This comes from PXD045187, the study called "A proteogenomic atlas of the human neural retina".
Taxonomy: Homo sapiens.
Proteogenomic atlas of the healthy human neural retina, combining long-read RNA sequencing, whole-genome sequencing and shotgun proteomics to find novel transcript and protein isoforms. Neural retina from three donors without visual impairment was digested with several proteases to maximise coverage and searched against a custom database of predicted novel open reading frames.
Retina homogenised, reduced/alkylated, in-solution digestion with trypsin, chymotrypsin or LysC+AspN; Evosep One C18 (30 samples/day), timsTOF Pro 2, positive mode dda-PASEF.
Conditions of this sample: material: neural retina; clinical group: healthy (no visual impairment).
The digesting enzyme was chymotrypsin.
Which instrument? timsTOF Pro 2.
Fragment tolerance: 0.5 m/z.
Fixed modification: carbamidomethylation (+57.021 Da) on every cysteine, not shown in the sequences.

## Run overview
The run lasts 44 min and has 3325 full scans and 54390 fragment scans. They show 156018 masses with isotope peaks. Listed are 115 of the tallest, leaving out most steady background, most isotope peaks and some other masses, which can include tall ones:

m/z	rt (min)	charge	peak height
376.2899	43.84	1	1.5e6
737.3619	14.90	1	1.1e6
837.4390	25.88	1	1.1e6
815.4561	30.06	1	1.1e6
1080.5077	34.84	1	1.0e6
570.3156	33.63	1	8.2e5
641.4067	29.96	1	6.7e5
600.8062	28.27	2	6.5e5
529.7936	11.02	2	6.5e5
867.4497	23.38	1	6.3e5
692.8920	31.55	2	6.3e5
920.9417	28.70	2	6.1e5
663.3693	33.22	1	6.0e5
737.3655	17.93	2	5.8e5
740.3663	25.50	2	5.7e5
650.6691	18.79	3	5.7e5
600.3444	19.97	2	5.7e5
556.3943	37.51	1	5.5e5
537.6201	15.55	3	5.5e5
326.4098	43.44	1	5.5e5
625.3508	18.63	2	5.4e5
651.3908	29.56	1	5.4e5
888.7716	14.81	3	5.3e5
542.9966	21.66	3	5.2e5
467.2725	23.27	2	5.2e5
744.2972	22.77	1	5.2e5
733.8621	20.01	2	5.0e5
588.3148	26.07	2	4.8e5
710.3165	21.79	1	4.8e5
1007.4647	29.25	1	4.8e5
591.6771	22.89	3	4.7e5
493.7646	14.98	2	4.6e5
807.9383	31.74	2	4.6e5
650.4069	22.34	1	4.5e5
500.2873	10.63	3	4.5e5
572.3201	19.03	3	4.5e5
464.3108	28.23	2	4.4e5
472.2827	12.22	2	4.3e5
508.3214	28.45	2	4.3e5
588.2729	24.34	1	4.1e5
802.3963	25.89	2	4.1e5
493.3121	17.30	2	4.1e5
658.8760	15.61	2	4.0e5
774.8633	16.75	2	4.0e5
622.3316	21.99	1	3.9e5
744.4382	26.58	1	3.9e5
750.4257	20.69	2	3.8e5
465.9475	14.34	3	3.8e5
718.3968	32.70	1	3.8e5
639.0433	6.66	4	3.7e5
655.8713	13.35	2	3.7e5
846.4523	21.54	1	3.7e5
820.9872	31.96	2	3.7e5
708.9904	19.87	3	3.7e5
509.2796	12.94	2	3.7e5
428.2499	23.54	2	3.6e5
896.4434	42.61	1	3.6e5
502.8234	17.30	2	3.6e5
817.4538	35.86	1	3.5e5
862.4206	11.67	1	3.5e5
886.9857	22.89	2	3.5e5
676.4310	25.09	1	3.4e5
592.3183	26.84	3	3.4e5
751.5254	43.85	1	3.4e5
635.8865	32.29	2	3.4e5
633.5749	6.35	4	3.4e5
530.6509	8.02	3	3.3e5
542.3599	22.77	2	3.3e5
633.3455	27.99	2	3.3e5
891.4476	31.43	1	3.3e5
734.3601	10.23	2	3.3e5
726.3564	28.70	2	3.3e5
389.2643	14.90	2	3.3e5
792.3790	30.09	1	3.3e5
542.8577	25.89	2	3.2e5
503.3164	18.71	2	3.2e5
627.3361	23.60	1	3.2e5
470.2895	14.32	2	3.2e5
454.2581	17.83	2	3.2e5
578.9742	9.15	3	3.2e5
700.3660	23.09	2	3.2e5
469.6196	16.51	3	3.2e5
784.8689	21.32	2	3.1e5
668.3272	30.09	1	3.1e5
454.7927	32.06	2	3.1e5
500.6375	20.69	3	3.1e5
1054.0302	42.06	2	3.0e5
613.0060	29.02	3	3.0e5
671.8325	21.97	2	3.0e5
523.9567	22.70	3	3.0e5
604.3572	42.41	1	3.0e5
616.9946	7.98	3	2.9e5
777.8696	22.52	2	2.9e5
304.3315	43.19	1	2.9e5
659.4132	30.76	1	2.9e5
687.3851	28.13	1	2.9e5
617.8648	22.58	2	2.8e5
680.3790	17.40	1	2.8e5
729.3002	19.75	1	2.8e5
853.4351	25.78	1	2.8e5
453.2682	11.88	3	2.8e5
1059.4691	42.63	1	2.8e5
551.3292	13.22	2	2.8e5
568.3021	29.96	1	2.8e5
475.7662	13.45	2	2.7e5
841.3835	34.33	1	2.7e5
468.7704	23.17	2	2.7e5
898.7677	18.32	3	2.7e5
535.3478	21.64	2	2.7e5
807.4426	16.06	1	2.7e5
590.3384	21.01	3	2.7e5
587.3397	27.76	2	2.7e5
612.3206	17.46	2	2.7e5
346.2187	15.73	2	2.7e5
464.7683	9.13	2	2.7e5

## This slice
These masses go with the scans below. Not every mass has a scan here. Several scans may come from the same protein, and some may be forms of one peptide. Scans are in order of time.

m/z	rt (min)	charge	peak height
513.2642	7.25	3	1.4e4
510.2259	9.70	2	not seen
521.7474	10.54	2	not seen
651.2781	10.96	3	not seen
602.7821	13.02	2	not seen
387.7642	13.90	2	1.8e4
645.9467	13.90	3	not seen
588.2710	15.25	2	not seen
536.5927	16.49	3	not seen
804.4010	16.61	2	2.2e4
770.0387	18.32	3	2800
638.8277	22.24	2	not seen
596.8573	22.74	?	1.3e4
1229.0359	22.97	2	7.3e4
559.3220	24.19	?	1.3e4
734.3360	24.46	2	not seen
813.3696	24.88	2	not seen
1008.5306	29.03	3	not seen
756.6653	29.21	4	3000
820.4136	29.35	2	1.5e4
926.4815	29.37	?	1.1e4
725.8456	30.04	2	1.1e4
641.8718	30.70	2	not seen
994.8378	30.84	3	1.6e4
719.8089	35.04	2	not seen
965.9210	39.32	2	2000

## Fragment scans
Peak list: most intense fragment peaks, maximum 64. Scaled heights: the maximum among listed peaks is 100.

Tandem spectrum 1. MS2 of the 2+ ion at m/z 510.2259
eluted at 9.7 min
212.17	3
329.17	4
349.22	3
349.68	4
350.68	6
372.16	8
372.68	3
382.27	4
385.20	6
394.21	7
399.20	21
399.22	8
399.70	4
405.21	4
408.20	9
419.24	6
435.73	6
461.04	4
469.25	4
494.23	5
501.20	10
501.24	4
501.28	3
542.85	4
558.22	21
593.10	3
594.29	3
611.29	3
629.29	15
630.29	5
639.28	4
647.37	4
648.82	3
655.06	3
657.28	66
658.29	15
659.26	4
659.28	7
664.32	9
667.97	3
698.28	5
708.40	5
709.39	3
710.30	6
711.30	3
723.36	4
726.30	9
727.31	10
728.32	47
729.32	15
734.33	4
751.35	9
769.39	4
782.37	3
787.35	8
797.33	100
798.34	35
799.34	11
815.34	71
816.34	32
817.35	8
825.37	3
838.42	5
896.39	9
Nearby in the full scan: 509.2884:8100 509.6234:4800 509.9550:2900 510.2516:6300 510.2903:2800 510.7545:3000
Suggested sequence: SHM[Oxidation]EGVASVS (prob. 99%)
Source protein: Microtubule-associated protein 1B (MAP1B, P46821)
Assignments:
mz,ion
372.16,b3
408.20,b8++
501.20,b4
558.22,b5
629.29,a6
639.28,b6-H2O
657.28,b6
658.29,b6 isotope
710.30,b7-H2O
711.30,b7-H2O isotope
728.32,b7
729.32,b7 isotope
787.35,a8
797.33,b8-H2O
798.34,b8-H2O isotope
815.34,b8
816.34,b8 isotope
896.39,b9-H2O

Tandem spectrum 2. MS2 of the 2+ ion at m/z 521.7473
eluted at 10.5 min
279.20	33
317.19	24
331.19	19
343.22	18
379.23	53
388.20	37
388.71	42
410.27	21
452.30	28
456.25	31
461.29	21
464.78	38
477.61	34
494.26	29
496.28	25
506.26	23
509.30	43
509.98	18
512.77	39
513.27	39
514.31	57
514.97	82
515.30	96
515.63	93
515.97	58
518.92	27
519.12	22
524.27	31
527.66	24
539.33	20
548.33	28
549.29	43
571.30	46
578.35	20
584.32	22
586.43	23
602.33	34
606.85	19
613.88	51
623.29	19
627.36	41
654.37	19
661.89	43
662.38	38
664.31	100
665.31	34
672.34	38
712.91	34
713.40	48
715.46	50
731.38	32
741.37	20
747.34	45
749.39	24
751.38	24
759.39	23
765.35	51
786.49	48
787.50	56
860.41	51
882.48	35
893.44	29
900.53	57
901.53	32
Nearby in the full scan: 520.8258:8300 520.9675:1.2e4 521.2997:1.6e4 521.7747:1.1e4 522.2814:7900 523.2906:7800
Suggested sequence: GSFKEDTKM (prob. 99%)
Source protein: Microtubule-associated protein 1B (MAP1B, P46821)
Assignments:
mz,ion
379.23,y3
494.26,y4
512.77,p-H2O++
549.29,b5
623.29,y5
664.31,b6
665.31,b6 isotope
751.38,y6
765.35,b7
893.44,b8

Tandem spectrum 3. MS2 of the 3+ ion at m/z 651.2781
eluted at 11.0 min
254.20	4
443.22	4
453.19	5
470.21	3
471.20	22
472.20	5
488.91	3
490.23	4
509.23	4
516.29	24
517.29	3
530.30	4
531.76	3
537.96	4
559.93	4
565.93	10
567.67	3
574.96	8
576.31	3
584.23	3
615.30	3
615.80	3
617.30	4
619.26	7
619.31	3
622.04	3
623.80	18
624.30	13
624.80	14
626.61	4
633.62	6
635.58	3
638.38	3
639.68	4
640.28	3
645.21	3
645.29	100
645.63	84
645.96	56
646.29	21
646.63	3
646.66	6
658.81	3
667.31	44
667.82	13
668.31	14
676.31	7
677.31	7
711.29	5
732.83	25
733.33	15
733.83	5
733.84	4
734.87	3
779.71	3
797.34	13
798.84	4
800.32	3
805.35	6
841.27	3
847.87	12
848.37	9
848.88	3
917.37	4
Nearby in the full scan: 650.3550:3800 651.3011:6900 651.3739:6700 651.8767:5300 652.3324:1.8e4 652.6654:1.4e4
Suggested sequence: QETEMSPSKEECPRPM[Oxidation] (prob. 98%)
Source protein: Microtubule-associated protein 1B (MAP1B, P46821)
Assignments:
mz,ion
470.21,b4-H2O
471.20,b4-NH3
472.20,b4-NH3 isotope
516.29,y4
517.29,y4 isotope
619.26,b5
623.80,y10++
645.29,p-H2O+++
667.31,y11++
676.31,y5
732.83,y12++
797.34,y13++
805.35,y6
847.87,y14++

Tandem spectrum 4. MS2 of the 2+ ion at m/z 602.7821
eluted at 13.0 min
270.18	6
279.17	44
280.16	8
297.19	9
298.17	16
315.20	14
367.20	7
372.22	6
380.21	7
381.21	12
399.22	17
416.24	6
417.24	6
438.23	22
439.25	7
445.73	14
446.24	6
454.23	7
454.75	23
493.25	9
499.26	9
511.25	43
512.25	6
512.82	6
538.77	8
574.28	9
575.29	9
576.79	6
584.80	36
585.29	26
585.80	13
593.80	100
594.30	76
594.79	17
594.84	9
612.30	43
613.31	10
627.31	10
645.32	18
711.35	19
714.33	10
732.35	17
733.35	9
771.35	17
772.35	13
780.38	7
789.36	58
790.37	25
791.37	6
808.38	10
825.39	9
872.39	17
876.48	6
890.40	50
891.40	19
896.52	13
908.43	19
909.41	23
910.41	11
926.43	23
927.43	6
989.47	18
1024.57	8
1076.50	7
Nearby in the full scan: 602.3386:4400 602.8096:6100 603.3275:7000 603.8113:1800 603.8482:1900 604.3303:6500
Suggested sequence: QSVTGSAGHTPY (prob. 99%)
Source protein: Microtubule-associated protein 1B (MAP1B, P46821)
Assignments:
mz,ion
279.17,y2
297.19,b3-H2O
298.17,b3-NH3
315.20,b3
380.21,y3
399.22,b4-NH3
416.24,b4
445.73,y9++
499.26,y4-H2O
538.77,y11++
574.28,y5
593.80,p-H2O++
627.31,y6-H2O
645.32,y6
714.33,y7-H2O
732.35,y7
733.35,y7 isotope
771.35,y8-H2O
789.36,y8
790.37,y8 isotope
808.38,b9-NH3
825.39,b9
872.39,y9-H2O
890.40,y9
891.40,y9 isotope
908.43,b10-H2O
909.41,b10-NH3
910.41,b10-NH3 isotope
926.43,b10
927.43,b10 isotope
989.47,y10
1076.50,y11

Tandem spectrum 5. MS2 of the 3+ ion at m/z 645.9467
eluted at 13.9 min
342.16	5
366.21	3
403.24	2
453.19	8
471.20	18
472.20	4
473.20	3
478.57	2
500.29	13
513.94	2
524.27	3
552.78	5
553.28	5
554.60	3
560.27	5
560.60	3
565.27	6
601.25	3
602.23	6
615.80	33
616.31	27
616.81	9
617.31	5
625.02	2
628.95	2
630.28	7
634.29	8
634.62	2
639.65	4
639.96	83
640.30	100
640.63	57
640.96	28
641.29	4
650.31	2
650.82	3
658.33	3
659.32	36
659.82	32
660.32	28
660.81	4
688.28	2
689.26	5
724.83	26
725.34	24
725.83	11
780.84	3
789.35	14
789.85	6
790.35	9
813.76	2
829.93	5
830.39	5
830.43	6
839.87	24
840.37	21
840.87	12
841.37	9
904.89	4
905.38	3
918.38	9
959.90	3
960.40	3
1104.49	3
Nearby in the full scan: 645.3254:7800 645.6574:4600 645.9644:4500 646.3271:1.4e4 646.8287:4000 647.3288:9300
Relative to scan 3, the neutral mass is about 15.99 Da lighter. Moved by the same mass, divided by the ion's charge: scan 3's y4 to 500.29, y5 to 660.32, y6 to 789.35, y10++ to 615.80, y11++ to 659.32.
Suggested sequence: QETEMSPSKEECPRPM (prob. 99%)
Source protein: Microtubule-associated protein 1B (MAP1B, P46821)
Assignments:
mz,ion
342.16,b3-NH3
403.24,y3
471.20,b4-NH3
472.20,b4-NH3 isotope
500.29,y4
601.25,b5-H2O
602.23,b5-NH3
615.80,y10++
640.30,p-H2O+++
659.32,y11++
660.32,y5
688.28,b6-H2O
689.26,b6-NH3
724.83,y12++
789.35,y6
839.87,y14++
918.38,y7

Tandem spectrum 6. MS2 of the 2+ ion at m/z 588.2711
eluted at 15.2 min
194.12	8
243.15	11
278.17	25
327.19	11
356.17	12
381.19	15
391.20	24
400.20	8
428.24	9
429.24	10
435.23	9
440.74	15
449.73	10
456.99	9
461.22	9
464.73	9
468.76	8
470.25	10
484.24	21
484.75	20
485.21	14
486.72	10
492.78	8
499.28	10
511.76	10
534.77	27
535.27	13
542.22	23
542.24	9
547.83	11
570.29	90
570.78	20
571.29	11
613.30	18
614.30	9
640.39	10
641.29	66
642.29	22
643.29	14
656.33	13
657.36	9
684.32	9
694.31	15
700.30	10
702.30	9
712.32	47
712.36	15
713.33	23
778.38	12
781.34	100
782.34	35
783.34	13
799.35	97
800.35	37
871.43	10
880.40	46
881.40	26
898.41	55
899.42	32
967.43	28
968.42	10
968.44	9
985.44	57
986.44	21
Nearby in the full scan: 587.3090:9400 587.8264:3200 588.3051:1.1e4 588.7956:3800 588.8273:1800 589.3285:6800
Suggested sequence: SHMEGVASVSTA (prob. 99%)
Source protein: Microtubule-associated protein 1B (MAP1B, P46821)
Assignments:
mz,ion
278.17,y3
356.17,b3
485.21,b4
535.27,y6
542.22,b5
641.29,b6
642.29,b6 isotope
694.31,b7-H2O
712.32,b7
781.34,b8-H2O
782.34,b8-H2O isotope
799.35,b8
800.35,b8 isotope
880.40,b9-H2O
881.40,b9-H2O isotope
898.41,b9
899.42,b9 isotope
967.43,b10-H2O
968.42,b10-H2O isotope
985.44,b10
986.44,b10 isotope

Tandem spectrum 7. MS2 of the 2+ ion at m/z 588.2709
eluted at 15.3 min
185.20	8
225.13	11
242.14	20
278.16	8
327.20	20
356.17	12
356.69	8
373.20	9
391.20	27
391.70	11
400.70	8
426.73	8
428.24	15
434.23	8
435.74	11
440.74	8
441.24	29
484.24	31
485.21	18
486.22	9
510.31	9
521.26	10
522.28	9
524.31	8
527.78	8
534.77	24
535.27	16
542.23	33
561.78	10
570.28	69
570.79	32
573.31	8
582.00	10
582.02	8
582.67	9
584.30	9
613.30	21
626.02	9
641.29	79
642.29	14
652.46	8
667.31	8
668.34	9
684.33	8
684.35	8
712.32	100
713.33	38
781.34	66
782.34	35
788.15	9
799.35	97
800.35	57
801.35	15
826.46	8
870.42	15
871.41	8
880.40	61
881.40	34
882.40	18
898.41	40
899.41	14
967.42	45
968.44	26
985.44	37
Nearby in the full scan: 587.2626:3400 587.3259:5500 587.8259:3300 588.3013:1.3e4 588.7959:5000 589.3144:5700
The same precursor as scan 6 and at about the same time. The peaks in common include that scan's b5, b6, b7, b8, b9, b10, y3 and y6.
Suggested sequence: SHMEGVASVSTA (prob. 99%)
Source protein: Microtubule-associated protein 1B (MAP1B, P46821)
Assignments:
mz,ion
225.13,b2
278.16,y3
356.17,b3
356.69,b7++
485.21,b4
524.31,b5-H2O
535.27,y6
542.23,b5
613.30,a6
641.29,b6
642.29,b6 isotope
684.33,a7
712.32,b7
713.33,b7 isotope
781.34,b8-H2O
782.34,b8-H2O isotope
799.35,b8
800.35,b8 isotope
870.42,a9
880.40,b9-H2O
881.40,b9-H2O isotope
898.41,b9
899.41,b9 isotope
967.42,b10-H2O
968.44,b10-H2O isotope
985.44,b10

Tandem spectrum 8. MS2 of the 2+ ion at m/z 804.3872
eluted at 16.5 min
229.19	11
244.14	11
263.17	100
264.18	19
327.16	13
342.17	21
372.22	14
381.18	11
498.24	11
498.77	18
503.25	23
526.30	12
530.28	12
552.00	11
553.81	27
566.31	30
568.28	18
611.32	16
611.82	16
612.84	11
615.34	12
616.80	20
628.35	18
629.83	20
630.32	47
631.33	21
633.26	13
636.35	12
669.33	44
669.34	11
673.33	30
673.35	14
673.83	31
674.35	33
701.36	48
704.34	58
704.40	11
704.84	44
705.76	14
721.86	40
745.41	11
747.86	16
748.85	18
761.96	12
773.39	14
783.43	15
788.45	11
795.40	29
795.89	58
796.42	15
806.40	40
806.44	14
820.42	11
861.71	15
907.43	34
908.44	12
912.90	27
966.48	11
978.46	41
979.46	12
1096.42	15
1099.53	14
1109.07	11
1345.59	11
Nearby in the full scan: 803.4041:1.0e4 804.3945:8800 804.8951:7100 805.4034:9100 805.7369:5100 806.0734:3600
Suggested sequence: LSADDKASGRGAESPF (prob. 99%)
Source protein: Microtubule-associated protein 1B (MAP1B, P46821)
Assignments:
mz,ion
244.14,a3
263.17,y2
553.81,y11++
611.32,y12++
629.83,b13++
630.32,b6
631.33,b6 isotope
673.35,a7
701.36,b7
704.34,y14++
721.86,b15++
745.41,y7-H2O
747.86,y15++
788.45,b8
795.40,p-H2O++
820.42,y8
907.43,y9
908.44,y9 isotope
978.46,y10
979.46,y10 isotope
1345.59,b14

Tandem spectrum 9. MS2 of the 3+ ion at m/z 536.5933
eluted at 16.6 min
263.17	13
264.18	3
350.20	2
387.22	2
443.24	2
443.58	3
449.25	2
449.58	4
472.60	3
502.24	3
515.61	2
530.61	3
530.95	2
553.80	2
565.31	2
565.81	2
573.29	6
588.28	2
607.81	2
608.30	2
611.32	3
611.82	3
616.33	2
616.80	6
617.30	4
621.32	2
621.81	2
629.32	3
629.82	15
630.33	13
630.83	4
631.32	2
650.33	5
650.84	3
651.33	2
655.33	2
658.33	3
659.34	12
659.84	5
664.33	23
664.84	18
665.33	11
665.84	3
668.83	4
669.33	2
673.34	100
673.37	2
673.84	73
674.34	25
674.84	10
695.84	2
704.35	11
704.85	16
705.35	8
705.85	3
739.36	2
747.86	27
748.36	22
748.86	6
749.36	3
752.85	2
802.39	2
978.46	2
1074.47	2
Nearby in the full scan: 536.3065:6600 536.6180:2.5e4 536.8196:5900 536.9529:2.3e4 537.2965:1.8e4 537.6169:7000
The same neutral mass as scan 8, in a different charge state and at about the same time. The peaks in common include scan 8's b6, b13++, y2, y10, y12++, y14++ and y15++.
Suggested sequence: LSADDKASGRGAESPF (prob. 99%)
Source protein: Microtubule-associated protein 1B (MAP1B, P46821)
Assignments:
mz,ion
263.17,y2
350.20,y3
502.24,b5
611.32,y12++
629.82,b13++
630.33,b6
664.33,b14-H2O++
668.83,y13++
673.34,b14++
704.35,y14++
747.86,y15++
978.46,y10

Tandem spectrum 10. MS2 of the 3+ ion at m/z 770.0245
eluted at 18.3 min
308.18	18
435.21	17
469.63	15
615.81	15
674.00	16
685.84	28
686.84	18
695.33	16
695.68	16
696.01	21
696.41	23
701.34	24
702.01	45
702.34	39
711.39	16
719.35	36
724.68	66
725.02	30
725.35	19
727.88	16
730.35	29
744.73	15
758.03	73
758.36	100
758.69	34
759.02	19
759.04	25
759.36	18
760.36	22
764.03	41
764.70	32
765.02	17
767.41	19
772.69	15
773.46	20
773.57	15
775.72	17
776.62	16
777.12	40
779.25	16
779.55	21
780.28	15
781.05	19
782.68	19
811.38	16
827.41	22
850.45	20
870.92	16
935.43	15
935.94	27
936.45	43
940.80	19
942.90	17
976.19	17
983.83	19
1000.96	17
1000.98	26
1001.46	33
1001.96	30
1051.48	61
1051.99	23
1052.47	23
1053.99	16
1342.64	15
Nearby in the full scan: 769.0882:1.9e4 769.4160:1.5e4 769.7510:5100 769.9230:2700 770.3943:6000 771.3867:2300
Suggested sequence: EEKSGKQGSPDQVSPVSEMTST (prob. 90%)
Source protein: Microtubule-associated protein 1B (MAP1B, P46821)
Assignments:
mz,ion
308.18,y3
685.84,b13++
764.03,p-H2O+++
827.41,b16++ or b8-NH3
870.92,b17++
935.94,b18++
1001.46,b19++
1051.48,b20++

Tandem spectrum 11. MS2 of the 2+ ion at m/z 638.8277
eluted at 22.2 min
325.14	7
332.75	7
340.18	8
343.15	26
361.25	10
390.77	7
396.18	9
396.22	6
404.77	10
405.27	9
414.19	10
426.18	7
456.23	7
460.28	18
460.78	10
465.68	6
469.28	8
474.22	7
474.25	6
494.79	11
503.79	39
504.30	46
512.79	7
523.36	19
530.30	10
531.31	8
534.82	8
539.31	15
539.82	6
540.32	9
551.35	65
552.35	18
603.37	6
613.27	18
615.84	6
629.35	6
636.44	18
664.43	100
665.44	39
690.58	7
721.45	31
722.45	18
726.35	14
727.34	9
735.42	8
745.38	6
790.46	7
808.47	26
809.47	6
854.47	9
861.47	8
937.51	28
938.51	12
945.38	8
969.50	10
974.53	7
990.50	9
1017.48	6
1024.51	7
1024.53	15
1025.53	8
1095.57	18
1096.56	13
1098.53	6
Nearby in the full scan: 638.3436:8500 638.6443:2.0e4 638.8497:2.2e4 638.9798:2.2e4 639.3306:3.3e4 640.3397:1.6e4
Suggested sequence: RSPPLIGSESAY (prob. 99%)
Source protein: Microtubule-associated protein 1B (MAP1B, P46821)
Assignments:
mz,ion
340.18,y3
361.25,b7++
404.77,b8++
469.28,y4
523.36,a5
551.35,b5
552.35,b5 isotope
613.27,y6
636.44,a6
664.43,b6
665.44,b6 isotope
721.45,b7
722.45,b7 isotope
726.35,y7
790.46,b8-H2O
808.47,b8
809.47,b8 isotope
937.51,b9
938.51,b9 isotope
1024.53,b10
1025.53,b10 isotope
1095.57,b11
1096.56,b11 isotope

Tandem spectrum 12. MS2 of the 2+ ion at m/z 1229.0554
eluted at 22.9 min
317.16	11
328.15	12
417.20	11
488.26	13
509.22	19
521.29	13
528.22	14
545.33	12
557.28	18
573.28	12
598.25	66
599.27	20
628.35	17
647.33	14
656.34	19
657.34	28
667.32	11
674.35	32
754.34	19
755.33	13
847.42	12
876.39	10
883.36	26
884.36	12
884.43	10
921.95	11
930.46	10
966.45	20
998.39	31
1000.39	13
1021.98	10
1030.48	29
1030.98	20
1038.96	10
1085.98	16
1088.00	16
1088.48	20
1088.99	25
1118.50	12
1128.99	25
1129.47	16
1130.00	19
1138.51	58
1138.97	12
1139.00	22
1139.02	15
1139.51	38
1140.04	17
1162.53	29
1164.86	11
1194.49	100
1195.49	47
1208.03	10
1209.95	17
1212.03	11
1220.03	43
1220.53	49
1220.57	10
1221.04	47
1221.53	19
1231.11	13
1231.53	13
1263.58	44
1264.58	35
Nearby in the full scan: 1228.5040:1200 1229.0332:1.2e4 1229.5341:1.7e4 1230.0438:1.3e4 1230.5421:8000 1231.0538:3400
Suggested sequence: SISEGTVSDKSATPVDEGVAEDTY (prob. 99%)
Source protein: Microtubule-associated protein 1B (MAP1B, P46821)
Assignments:
mz,ion
417.20,b4
509.22,y4-H2O
557.28,b6-H2O
598.25,y5
599.27,y5 isotope
656.34,b7-H2O
674.35,b7
754.34,y7
876.39,b9
883.36,y8
884.36,y8 isotope
998.39,y9
1128.99,y22++
1138.51,b23++
1162.53,b12
1194.49,y11
1195.49,y11 isotope
1220.53,p-H2O++
1221.04,p-NH3++
1263.58,b13
1264.58,b13 isotope

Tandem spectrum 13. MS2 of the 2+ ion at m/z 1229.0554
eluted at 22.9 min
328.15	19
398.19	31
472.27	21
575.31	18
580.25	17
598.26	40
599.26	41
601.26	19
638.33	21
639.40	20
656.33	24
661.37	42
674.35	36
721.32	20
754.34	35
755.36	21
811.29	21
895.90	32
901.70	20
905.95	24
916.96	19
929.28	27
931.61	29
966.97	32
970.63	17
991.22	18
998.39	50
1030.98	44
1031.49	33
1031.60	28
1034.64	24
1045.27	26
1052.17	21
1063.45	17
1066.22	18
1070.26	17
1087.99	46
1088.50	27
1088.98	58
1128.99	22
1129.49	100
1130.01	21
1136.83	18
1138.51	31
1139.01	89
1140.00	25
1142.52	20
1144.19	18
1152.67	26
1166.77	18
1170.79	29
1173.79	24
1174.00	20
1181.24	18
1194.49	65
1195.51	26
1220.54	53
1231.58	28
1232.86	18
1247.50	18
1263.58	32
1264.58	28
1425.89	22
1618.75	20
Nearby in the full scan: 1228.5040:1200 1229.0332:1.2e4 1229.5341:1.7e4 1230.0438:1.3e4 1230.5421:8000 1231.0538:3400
Same precursor as scan 12 and at about the same time. The peaks in common include scan 12's b7, b13, b23++, y5, y7, y9, y11 and y22++.
Suggested sequence: SISEGTVSDKSATPVDEGVAEDTY (prob. 90%)
Source protein: Microtubule-associated protein 1B (MAP1B, P46821)
Assignments:
mz,ion
398.19,y3
575.31,b6
580.25,y5-H2O
598.26,y5
656.33,b7-H2O
674.35,b7
754.34,y7
755.36,y7 isotope
998.39,y9
1063.45,a11
1087.99,b22++
1128.99,y22++
1138.51,b23++
1194.49,y11
1195.51,y11 isotope
1220.54,p-H2O++
1263.58,b13
1264.58,b13 isotope

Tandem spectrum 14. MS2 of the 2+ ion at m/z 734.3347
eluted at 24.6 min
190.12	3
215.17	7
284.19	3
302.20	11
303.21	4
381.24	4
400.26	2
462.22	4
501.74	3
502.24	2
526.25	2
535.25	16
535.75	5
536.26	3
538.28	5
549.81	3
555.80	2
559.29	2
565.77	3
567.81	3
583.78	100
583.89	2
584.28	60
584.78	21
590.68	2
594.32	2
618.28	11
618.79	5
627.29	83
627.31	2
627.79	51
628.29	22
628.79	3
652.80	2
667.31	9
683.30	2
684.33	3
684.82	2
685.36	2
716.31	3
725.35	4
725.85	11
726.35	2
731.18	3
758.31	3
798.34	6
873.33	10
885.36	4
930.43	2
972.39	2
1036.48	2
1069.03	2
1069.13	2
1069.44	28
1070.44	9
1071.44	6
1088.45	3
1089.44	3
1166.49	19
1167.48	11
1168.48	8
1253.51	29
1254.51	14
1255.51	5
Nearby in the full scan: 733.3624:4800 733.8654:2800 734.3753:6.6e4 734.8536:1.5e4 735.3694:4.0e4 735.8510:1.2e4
Suggested sequence: TISPPSSMEEDKF (prob. 99%)
Source protein: Microtubule-associated protein 1B (MAP1B, P46821)
Assignments:
mz,ion
215.17,b2
284.19,b3-H2O
302.20,b3
381.24,b4-H2O
535.25,y9++
538.28,y4
583.78,y10++
618.28,y11-H2O++
627.29,y11++
667.31,y5
725.35,p-H2O++
798.34,y6
885.36,y7
930.43,b9
972.39,y8
1069.44,y9
1070.44,y9 isotope
1166.49,y10
1167.48,y10 isotope
1253.51,y11
1254.51,y11 isotope

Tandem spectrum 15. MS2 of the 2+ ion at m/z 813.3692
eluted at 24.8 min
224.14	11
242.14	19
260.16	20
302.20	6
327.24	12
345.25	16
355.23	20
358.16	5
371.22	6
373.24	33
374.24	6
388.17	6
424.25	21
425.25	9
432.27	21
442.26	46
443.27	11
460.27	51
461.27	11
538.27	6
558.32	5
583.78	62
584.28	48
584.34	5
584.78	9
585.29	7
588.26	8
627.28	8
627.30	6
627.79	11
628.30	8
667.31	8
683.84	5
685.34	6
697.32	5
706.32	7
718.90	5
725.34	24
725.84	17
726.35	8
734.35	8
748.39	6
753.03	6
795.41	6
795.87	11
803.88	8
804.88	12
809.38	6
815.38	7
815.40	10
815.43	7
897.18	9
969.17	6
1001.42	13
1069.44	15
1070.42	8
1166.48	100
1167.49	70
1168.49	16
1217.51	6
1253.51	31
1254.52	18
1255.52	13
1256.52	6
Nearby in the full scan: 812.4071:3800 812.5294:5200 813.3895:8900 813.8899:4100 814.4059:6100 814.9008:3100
Against scan 14, the neutral mass is about 158.07 Da heavier. Shared peaks include scan 14's y4, y5, y9, y10, y10++, y11 and y11++. Shifted by that mass: that scan's b2 to 373.24 (b4 here), b3 to 460.27 (b5 here).
Suggested sequence: ASTISPPSSMEEDKF (prob. 99%)
Source protein: Microtubule-associated protein 1B (MAP1B, P46821)
Assignments:
mz,ion
242.14,b3-H2O
260.16,b3
345.25,a4
355.23,b4-H2O
373.24,b4
374.24,b4 isotope
432.27,a5
442.26,b5-H2O
443.27,b5-H2O isotope
460.27,b5
461.27,b5 isotope
538.27,y4
583.78,y10++
627.28,y11++
667.31,y5
683.84,y12++
725.34,y13-H2O++
734.35,y13++
1069.44,y9
1166.48,y10
1167.49,y10 isotope
1217.51,b12
1253.51,y11
1254.52,y11 isotope

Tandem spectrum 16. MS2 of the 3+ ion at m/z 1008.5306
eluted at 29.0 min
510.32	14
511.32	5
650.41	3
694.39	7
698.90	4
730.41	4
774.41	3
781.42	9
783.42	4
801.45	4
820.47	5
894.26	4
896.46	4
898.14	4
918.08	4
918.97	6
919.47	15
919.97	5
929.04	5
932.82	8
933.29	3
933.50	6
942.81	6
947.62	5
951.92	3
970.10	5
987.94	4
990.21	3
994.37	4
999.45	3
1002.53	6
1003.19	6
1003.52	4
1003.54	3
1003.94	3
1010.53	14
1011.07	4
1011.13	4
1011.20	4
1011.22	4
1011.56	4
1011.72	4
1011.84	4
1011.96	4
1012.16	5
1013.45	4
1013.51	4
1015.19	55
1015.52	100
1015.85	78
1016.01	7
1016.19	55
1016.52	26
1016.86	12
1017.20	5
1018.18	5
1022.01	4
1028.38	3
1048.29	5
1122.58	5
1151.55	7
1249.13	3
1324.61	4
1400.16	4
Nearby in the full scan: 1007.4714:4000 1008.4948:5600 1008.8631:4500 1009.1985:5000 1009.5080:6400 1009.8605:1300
Suggested sequence: DIKDSISAVSSEKVSPSKSPSLSPSPPSPL (prob. 90%)
Source protein: Microtubule-associated protein 1B (MAP1B, P46821)
Assignments:
mz,ion
510.32,y5
511.32,y5 isotope
694.39,y7
781.42,y8
896.46,y18++
932.82,y28+++ or b28+++
1022.01,b20++

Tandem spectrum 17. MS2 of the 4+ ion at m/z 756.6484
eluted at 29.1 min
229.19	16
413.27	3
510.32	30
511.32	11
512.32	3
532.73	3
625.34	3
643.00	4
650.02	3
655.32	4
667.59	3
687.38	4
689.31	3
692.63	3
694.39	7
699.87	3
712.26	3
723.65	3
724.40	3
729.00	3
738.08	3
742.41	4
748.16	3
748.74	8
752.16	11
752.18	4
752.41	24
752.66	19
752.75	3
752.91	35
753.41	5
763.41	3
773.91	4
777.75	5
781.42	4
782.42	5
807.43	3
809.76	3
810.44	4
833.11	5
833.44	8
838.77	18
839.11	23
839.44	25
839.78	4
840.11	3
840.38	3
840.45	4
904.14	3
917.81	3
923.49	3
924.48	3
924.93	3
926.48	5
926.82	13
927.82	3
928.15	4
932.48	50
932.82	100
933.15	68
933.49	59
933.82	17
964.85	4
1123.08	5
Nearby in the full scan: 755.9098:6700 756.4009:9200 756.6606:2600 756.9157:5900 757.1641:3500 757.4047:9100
Same neutral mass as scan 16, in a different charge state and at about the same time. The peaks in common include that scan's y5, y7 and y8.
Suggested sequence: DIKDSISAVSSEKVSPSKSPSLSPSPPSPL (prob. 90%)
Source protein: Microtubule-associated protein 1B (MAP1B, P46821)
Assignments:
mz,ion
229.19,y2 or b2
413.27,y4
510.32,y5
511.32,y5 isotope
655.32,b6-NH3
694.39,y7
752.41,p-H2O++++
763.41,y8-H2O
781.42,y8
839.11,b25+++
932.48,y28+++ or b28+++

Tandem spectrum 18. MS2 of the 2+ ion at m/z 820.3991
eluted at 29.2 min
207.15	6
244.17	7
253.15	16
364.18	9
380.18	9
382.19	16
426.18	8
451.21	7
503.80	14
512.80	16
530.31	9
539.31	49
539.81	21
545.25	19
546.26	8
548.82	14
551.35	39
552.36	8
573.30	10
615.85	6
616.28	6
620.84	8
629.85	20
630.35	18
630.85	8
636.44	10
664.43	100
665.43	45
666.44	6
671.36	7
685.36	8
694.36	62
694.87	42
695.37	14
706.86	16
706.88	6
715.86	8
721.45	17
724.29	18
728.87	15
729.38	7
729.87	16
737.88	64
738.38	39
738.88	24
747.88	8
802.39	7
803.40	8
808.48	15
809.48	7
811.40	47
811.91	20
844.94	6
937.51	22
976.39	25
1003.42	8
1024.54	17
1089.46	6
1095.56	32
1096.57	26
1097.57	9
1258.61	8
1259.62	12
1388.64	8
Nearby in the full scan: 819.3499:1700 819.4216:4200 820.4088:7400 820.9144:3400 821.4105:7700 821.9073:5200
Against scan 11, this peptide measures about 363.14 Da heavier. The peaks in common include scan 11's b5, b6, b7, b8, b9, b10 and b11. Moved by the same mass: that scan's y6 to 976.39 (y9 here), y7 to 1089.46 (y10 here).
Suggested sequence: RSPPLIGSESAYESF (prob. 99%)
Source protein: Microtubule-associated protein 1B (MAP1B, P46821)
Assignments:
mz,ion
244.17,b2
253.15,y2
364.18,y3-H2O
382.19,y3
512.80,b10++
545.25,y4
546.26,y4 isotope
551.35,b5
552.36,b5 isotope
616.28,y5
629.85,b12++
636.44,a6
664.43,b6
665.43,b6 isotope
685.36,y6-H2O or b13-H2O++
694.36,b13++
721.45,b7
737.88,b14++
808.48,b8
809.48,b8 isotope
811.40,p-H2O++
937.51,b9
976.39,y9
1024.54,b10
1089.46,y10
1095.56,b11
1096.57,b11 isotope
1258.61,b12

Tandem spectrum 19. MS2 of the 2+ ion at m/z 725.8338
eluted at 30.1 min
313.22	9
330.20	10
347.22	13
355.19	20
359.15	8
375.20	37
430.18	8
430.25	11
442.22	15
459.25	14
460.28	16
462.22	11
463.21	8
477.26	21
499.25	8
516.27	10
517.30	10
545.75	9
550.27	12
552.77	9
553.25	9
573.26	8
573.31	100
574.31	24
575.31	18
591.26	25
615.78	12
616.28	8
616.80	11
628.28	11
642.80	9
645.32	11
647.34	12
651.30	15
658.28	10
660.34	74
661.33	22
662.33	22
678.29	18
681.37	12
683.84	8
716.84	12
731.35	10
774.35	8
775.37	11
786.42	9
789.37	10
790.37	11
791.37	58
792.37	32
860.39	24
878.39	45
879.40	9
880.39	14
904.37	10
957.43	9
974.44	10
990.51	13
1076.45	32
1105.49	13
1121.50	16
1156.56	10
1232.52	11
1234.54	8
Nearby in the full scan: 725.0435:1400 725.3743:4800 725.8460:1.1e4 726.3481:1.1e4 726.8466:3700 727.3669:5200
Suggested sequence: SIEFGQESPEQSL (prob. 99%)
Source protein: Microtubule-associated protein 1B (MAP1B, P46821)
Assignments:
mz,ion
330.20,b3
347.22,y3
459.25,b4-H2O or y4-NH3
477.26,b4
516.27,b5-H2O
573.31,y5
574.31,y5 isotope
645.32,b6-NH3
660.34,y6
661.33,y6 isotope
662.33,b6
716.84,p-H2O++
774.35,b7-NH3
789.37,y7
791.37,b7
792.37,b7 isotope
860.39,b8-H2O
878.39,b8
879.40,b8 isotope
957.43,b9-H2O or y9-NH3
974.44,y9
1121.50,y10
1232.52,b11

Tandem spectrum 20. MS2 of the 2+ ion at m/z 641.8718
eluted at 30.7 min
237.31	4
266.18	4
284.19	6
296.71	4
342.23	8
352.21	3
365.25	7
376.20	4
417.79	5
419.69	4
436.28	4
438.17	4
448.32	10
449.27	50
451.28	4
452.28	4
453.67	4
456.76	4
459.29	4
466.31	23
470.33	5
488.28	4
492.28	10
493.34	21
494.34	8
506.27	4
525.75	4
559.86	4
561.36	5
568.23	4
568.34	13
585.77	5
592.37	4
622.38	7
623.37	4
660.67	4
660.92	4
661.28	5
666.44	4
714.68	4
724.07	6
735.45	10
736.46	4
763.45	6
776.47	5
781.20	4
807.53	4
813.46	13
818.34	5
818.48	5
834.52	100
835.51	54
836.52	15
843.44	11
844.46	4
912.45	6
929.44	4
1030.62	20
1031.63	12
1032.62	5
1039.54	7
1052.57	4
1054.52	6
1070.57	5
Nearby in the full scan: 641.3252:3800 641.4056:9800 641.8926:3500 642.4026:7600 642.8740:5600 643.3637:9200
Suggested sequence: VIEKPPAVPVSF (prob. 99%)
Source protein: Microtubule-associated protein 1B (MAP1B, P46821)
Assignments:
mz,ion
342.23,b3
352.21,y3
449.27,y4
466.31,b9++
470.33,b4
592.37,y11++
735.45,b7
736.46,b7 isotope
813.46,y8
834.52,b8
835.51,b8 isotope
1030.62,b10
1031.63,b10 isotope
1052.57,y10-H2O
1070.57,y10

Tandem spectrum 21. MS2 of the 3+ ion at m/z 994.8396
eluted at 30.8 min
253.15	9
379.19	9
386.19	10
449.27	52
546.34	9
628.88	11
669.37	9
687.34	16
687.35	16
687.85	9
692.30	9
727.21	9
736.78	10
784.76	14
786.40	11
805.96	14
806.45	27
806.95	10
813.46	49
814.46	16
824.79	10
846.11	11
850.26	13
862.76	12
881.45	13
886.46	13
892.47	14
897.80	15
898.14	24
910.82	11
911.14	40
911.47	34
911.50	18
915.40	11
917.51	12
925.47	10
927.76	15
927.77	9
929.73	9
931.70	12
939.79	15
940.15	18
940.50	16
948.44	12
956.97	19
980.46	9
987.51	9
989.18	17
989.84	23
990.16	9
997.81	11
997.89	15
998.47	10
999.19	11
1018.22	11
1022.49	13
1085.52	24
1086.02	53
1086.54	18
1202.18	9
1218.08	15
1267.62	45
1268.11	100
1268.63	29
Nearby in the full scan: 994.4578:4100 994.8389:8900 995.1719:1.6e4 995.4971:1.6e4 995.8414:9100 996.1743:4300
Suggested sequence: YQSPTDEKSSHLPTEVIEKPPAVPVSF (prob. 90%)
Source protein: Microtubule-associated protein 1B (MAP1B, P46821)
Assignments:
mz,ion
253.15,y2
379.19,b3
449.27,y4
687.35,b12++
692.30,b6
786.40,b14++
813.46,y8
814.46,y8 isotope
898.14,y25+++
911.14,b25+++
956.97,b17++
989.18,p-H2O+++
1086.02,b19++
1218.08,b22++
1268.11,b23++

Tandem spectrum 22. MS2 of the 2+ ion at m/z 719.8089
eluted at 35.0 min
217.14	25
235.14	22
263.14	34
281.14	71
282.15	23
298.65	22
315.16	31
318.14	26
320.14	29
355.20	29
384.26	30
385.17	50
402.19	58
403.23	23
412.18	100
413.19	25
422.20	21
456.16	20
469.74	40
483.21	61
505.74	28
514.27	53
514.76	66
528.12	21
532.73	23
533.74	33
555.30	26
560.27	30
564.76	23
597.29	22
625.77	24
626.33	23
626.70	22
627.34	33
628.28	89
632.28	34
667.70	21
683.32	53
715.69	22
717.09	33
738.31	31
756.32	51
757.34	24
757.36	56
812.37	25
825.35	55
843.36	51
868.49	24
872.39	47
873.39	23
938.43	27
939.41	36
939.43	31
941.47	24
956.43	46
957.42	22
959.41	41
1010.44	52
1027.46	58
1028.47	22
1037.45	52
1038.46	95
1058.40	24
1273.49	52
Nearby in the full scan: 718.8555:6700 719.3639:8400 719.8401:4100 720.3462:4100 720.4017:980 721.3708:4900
Suggested sequence: GQESPEQSLAMDF (prob. 99%)
Source protein: Microtubule-associated protein 1B (MAP1B, P46821)
Assignments:
mz,ion
281.14,y2
315.16,b3
384.26,b4-H2O
385.17,b4-NH3
402.19,b4
412.18,y3
413.19,y3 isotope
483.21,y4
628.28,b6
683.32,y6
738.31,b7-H2O
756.32,b7
757.34,b7 isotope
825.35,b8-H2O
843.36,b8
938.43,b9-H2O
956.43,b9
957.42,b9 isotope
1027.46,b10
1028.47,b10 isotope
1037.45,y9
1273.49,b12

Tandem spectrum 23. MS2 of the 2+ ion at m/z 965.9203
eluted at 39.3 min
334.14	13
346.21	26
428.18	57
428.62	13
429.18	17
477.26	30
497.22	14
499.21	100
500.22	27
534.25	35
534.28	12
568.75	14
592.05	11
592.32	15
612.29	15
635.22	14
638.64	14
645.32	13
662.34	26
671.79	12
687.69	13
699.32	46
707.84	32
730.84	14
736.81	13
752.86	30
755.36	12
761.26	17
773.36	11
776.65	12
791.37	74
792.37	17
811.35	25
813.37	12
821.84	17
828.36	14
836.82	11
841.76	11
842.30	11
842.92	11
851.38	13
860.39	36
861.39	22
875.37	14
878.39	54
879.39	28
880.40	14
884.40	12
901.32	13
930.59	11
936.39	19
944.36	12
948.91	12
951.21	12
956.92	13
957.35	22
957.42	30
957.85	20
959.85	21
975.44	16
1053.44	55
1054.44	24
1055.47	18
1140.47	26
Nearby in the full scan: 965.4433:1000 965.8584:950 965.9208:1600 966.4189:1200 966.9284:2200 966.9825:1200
Against scan 19, the neutral mass is about 480.17 Da heavier. The peaks in common include scan 19's b4, b6, b7 and b8. Shifted by that mass: that scan's y5 to 1053.44 (y9 here), y6 to 1140.47 (y10 here).
Suggested sequence: SIEFGQESPEQSLAM[Oxidation]DF (prob. 99%)
Source protein: Microtubule-associated protein 1B (MAP1B, P46821)
Assignments:
mz,ion
428.18,y3
477.26,b4
499.21,y4
500.22,y4 isotope
534.25,b5
612.29,y5
645.32,b6-NH3
662.34,b6
699.32,y6
773.36,b7-H2O
791.37,b7
792.37,b7 isotope
860.39,b8-H2O
878.39,b8
879.39,b8 isotope
956.92,p-H2O++
975.44,b9
1053.44,y9
1054.44,y9 isotope
1140.47,y10

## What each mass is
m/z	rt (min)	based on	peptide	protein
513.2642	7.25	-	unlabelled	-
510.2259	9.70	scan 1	SHM[Oxidation]EGVASVS	MAP1B
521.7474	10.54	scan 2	GSFKEDTKM	MAP1B
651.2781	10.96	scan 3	QETEMSPSKEECPRPM[Oxidation]	MAP1B
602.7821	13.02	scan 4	QSVTGSAGHTPY	MAP1B
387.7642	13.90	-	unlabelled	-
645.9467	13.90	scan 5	QETEMSPSKEECPRPM	MAP1B
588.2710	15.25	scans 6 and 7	SHMEGVASVSTA	MAP1B
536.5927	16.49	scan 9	LSADDKASGRGAESPF	MAP1B
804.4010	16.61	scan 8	LSADDKASGRGAESPF	MAP1B
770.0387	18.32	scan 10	EEKSGKQGSPDQVSPVSEMTST	MAP1B
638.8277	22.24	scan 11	RSPPLIGSESAY	MAP1B
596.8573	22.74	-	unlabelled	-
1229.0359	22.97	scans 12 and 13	SISEGTVSDKSATPVDEGVAEDTY	MAP1B
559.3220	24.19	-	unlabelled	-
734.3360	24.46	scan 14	TISPPSSMEEDKF	MAP1B
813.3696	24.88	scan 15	ASTISPPSSMEEDKF	MAP1B
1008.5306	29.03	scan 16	DIKDSISAVSSEKVSPSKSPSLSPSPPSPL	MAP1B
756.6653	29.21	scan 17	DIKDSISAVSSEKVSPSKSPSLSPSPPSPL	MAP1B
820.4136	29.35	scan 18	RSPPLIGSESAYESF	MAP1B
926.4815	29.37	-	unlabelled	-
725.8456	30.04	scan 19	SIEFGQESPEQSL	MAP1B
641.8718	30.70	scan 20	VIEKPPAVPVSF	MAP1B
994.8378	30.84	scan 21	YQSPTDEKSSHLPTEVIEKPPAVPVSF	MAP1B
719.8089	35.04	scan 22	GQESPEQSLAMDF	MAP1B
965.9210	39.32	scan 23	SIEFGQESPEQSLAM[Oxidation]DF	MAP1B

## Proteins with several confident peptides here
- Scans 1, 2, 3, 4, 5, 6, 7, 8, 9, 10, 11, 12, 13, 14, 15, 16, 17, 18, 19, 20, 21, 22 and 23: 18 peptides of Microtubule-associated protein 1B (MAP1B, P46821). These scans cover residues 1204-1218, 1238-1267, 1325-1363, 1399-1451, 1511-1555, 1602-1617 and 1646-1662 of its 2468 residues.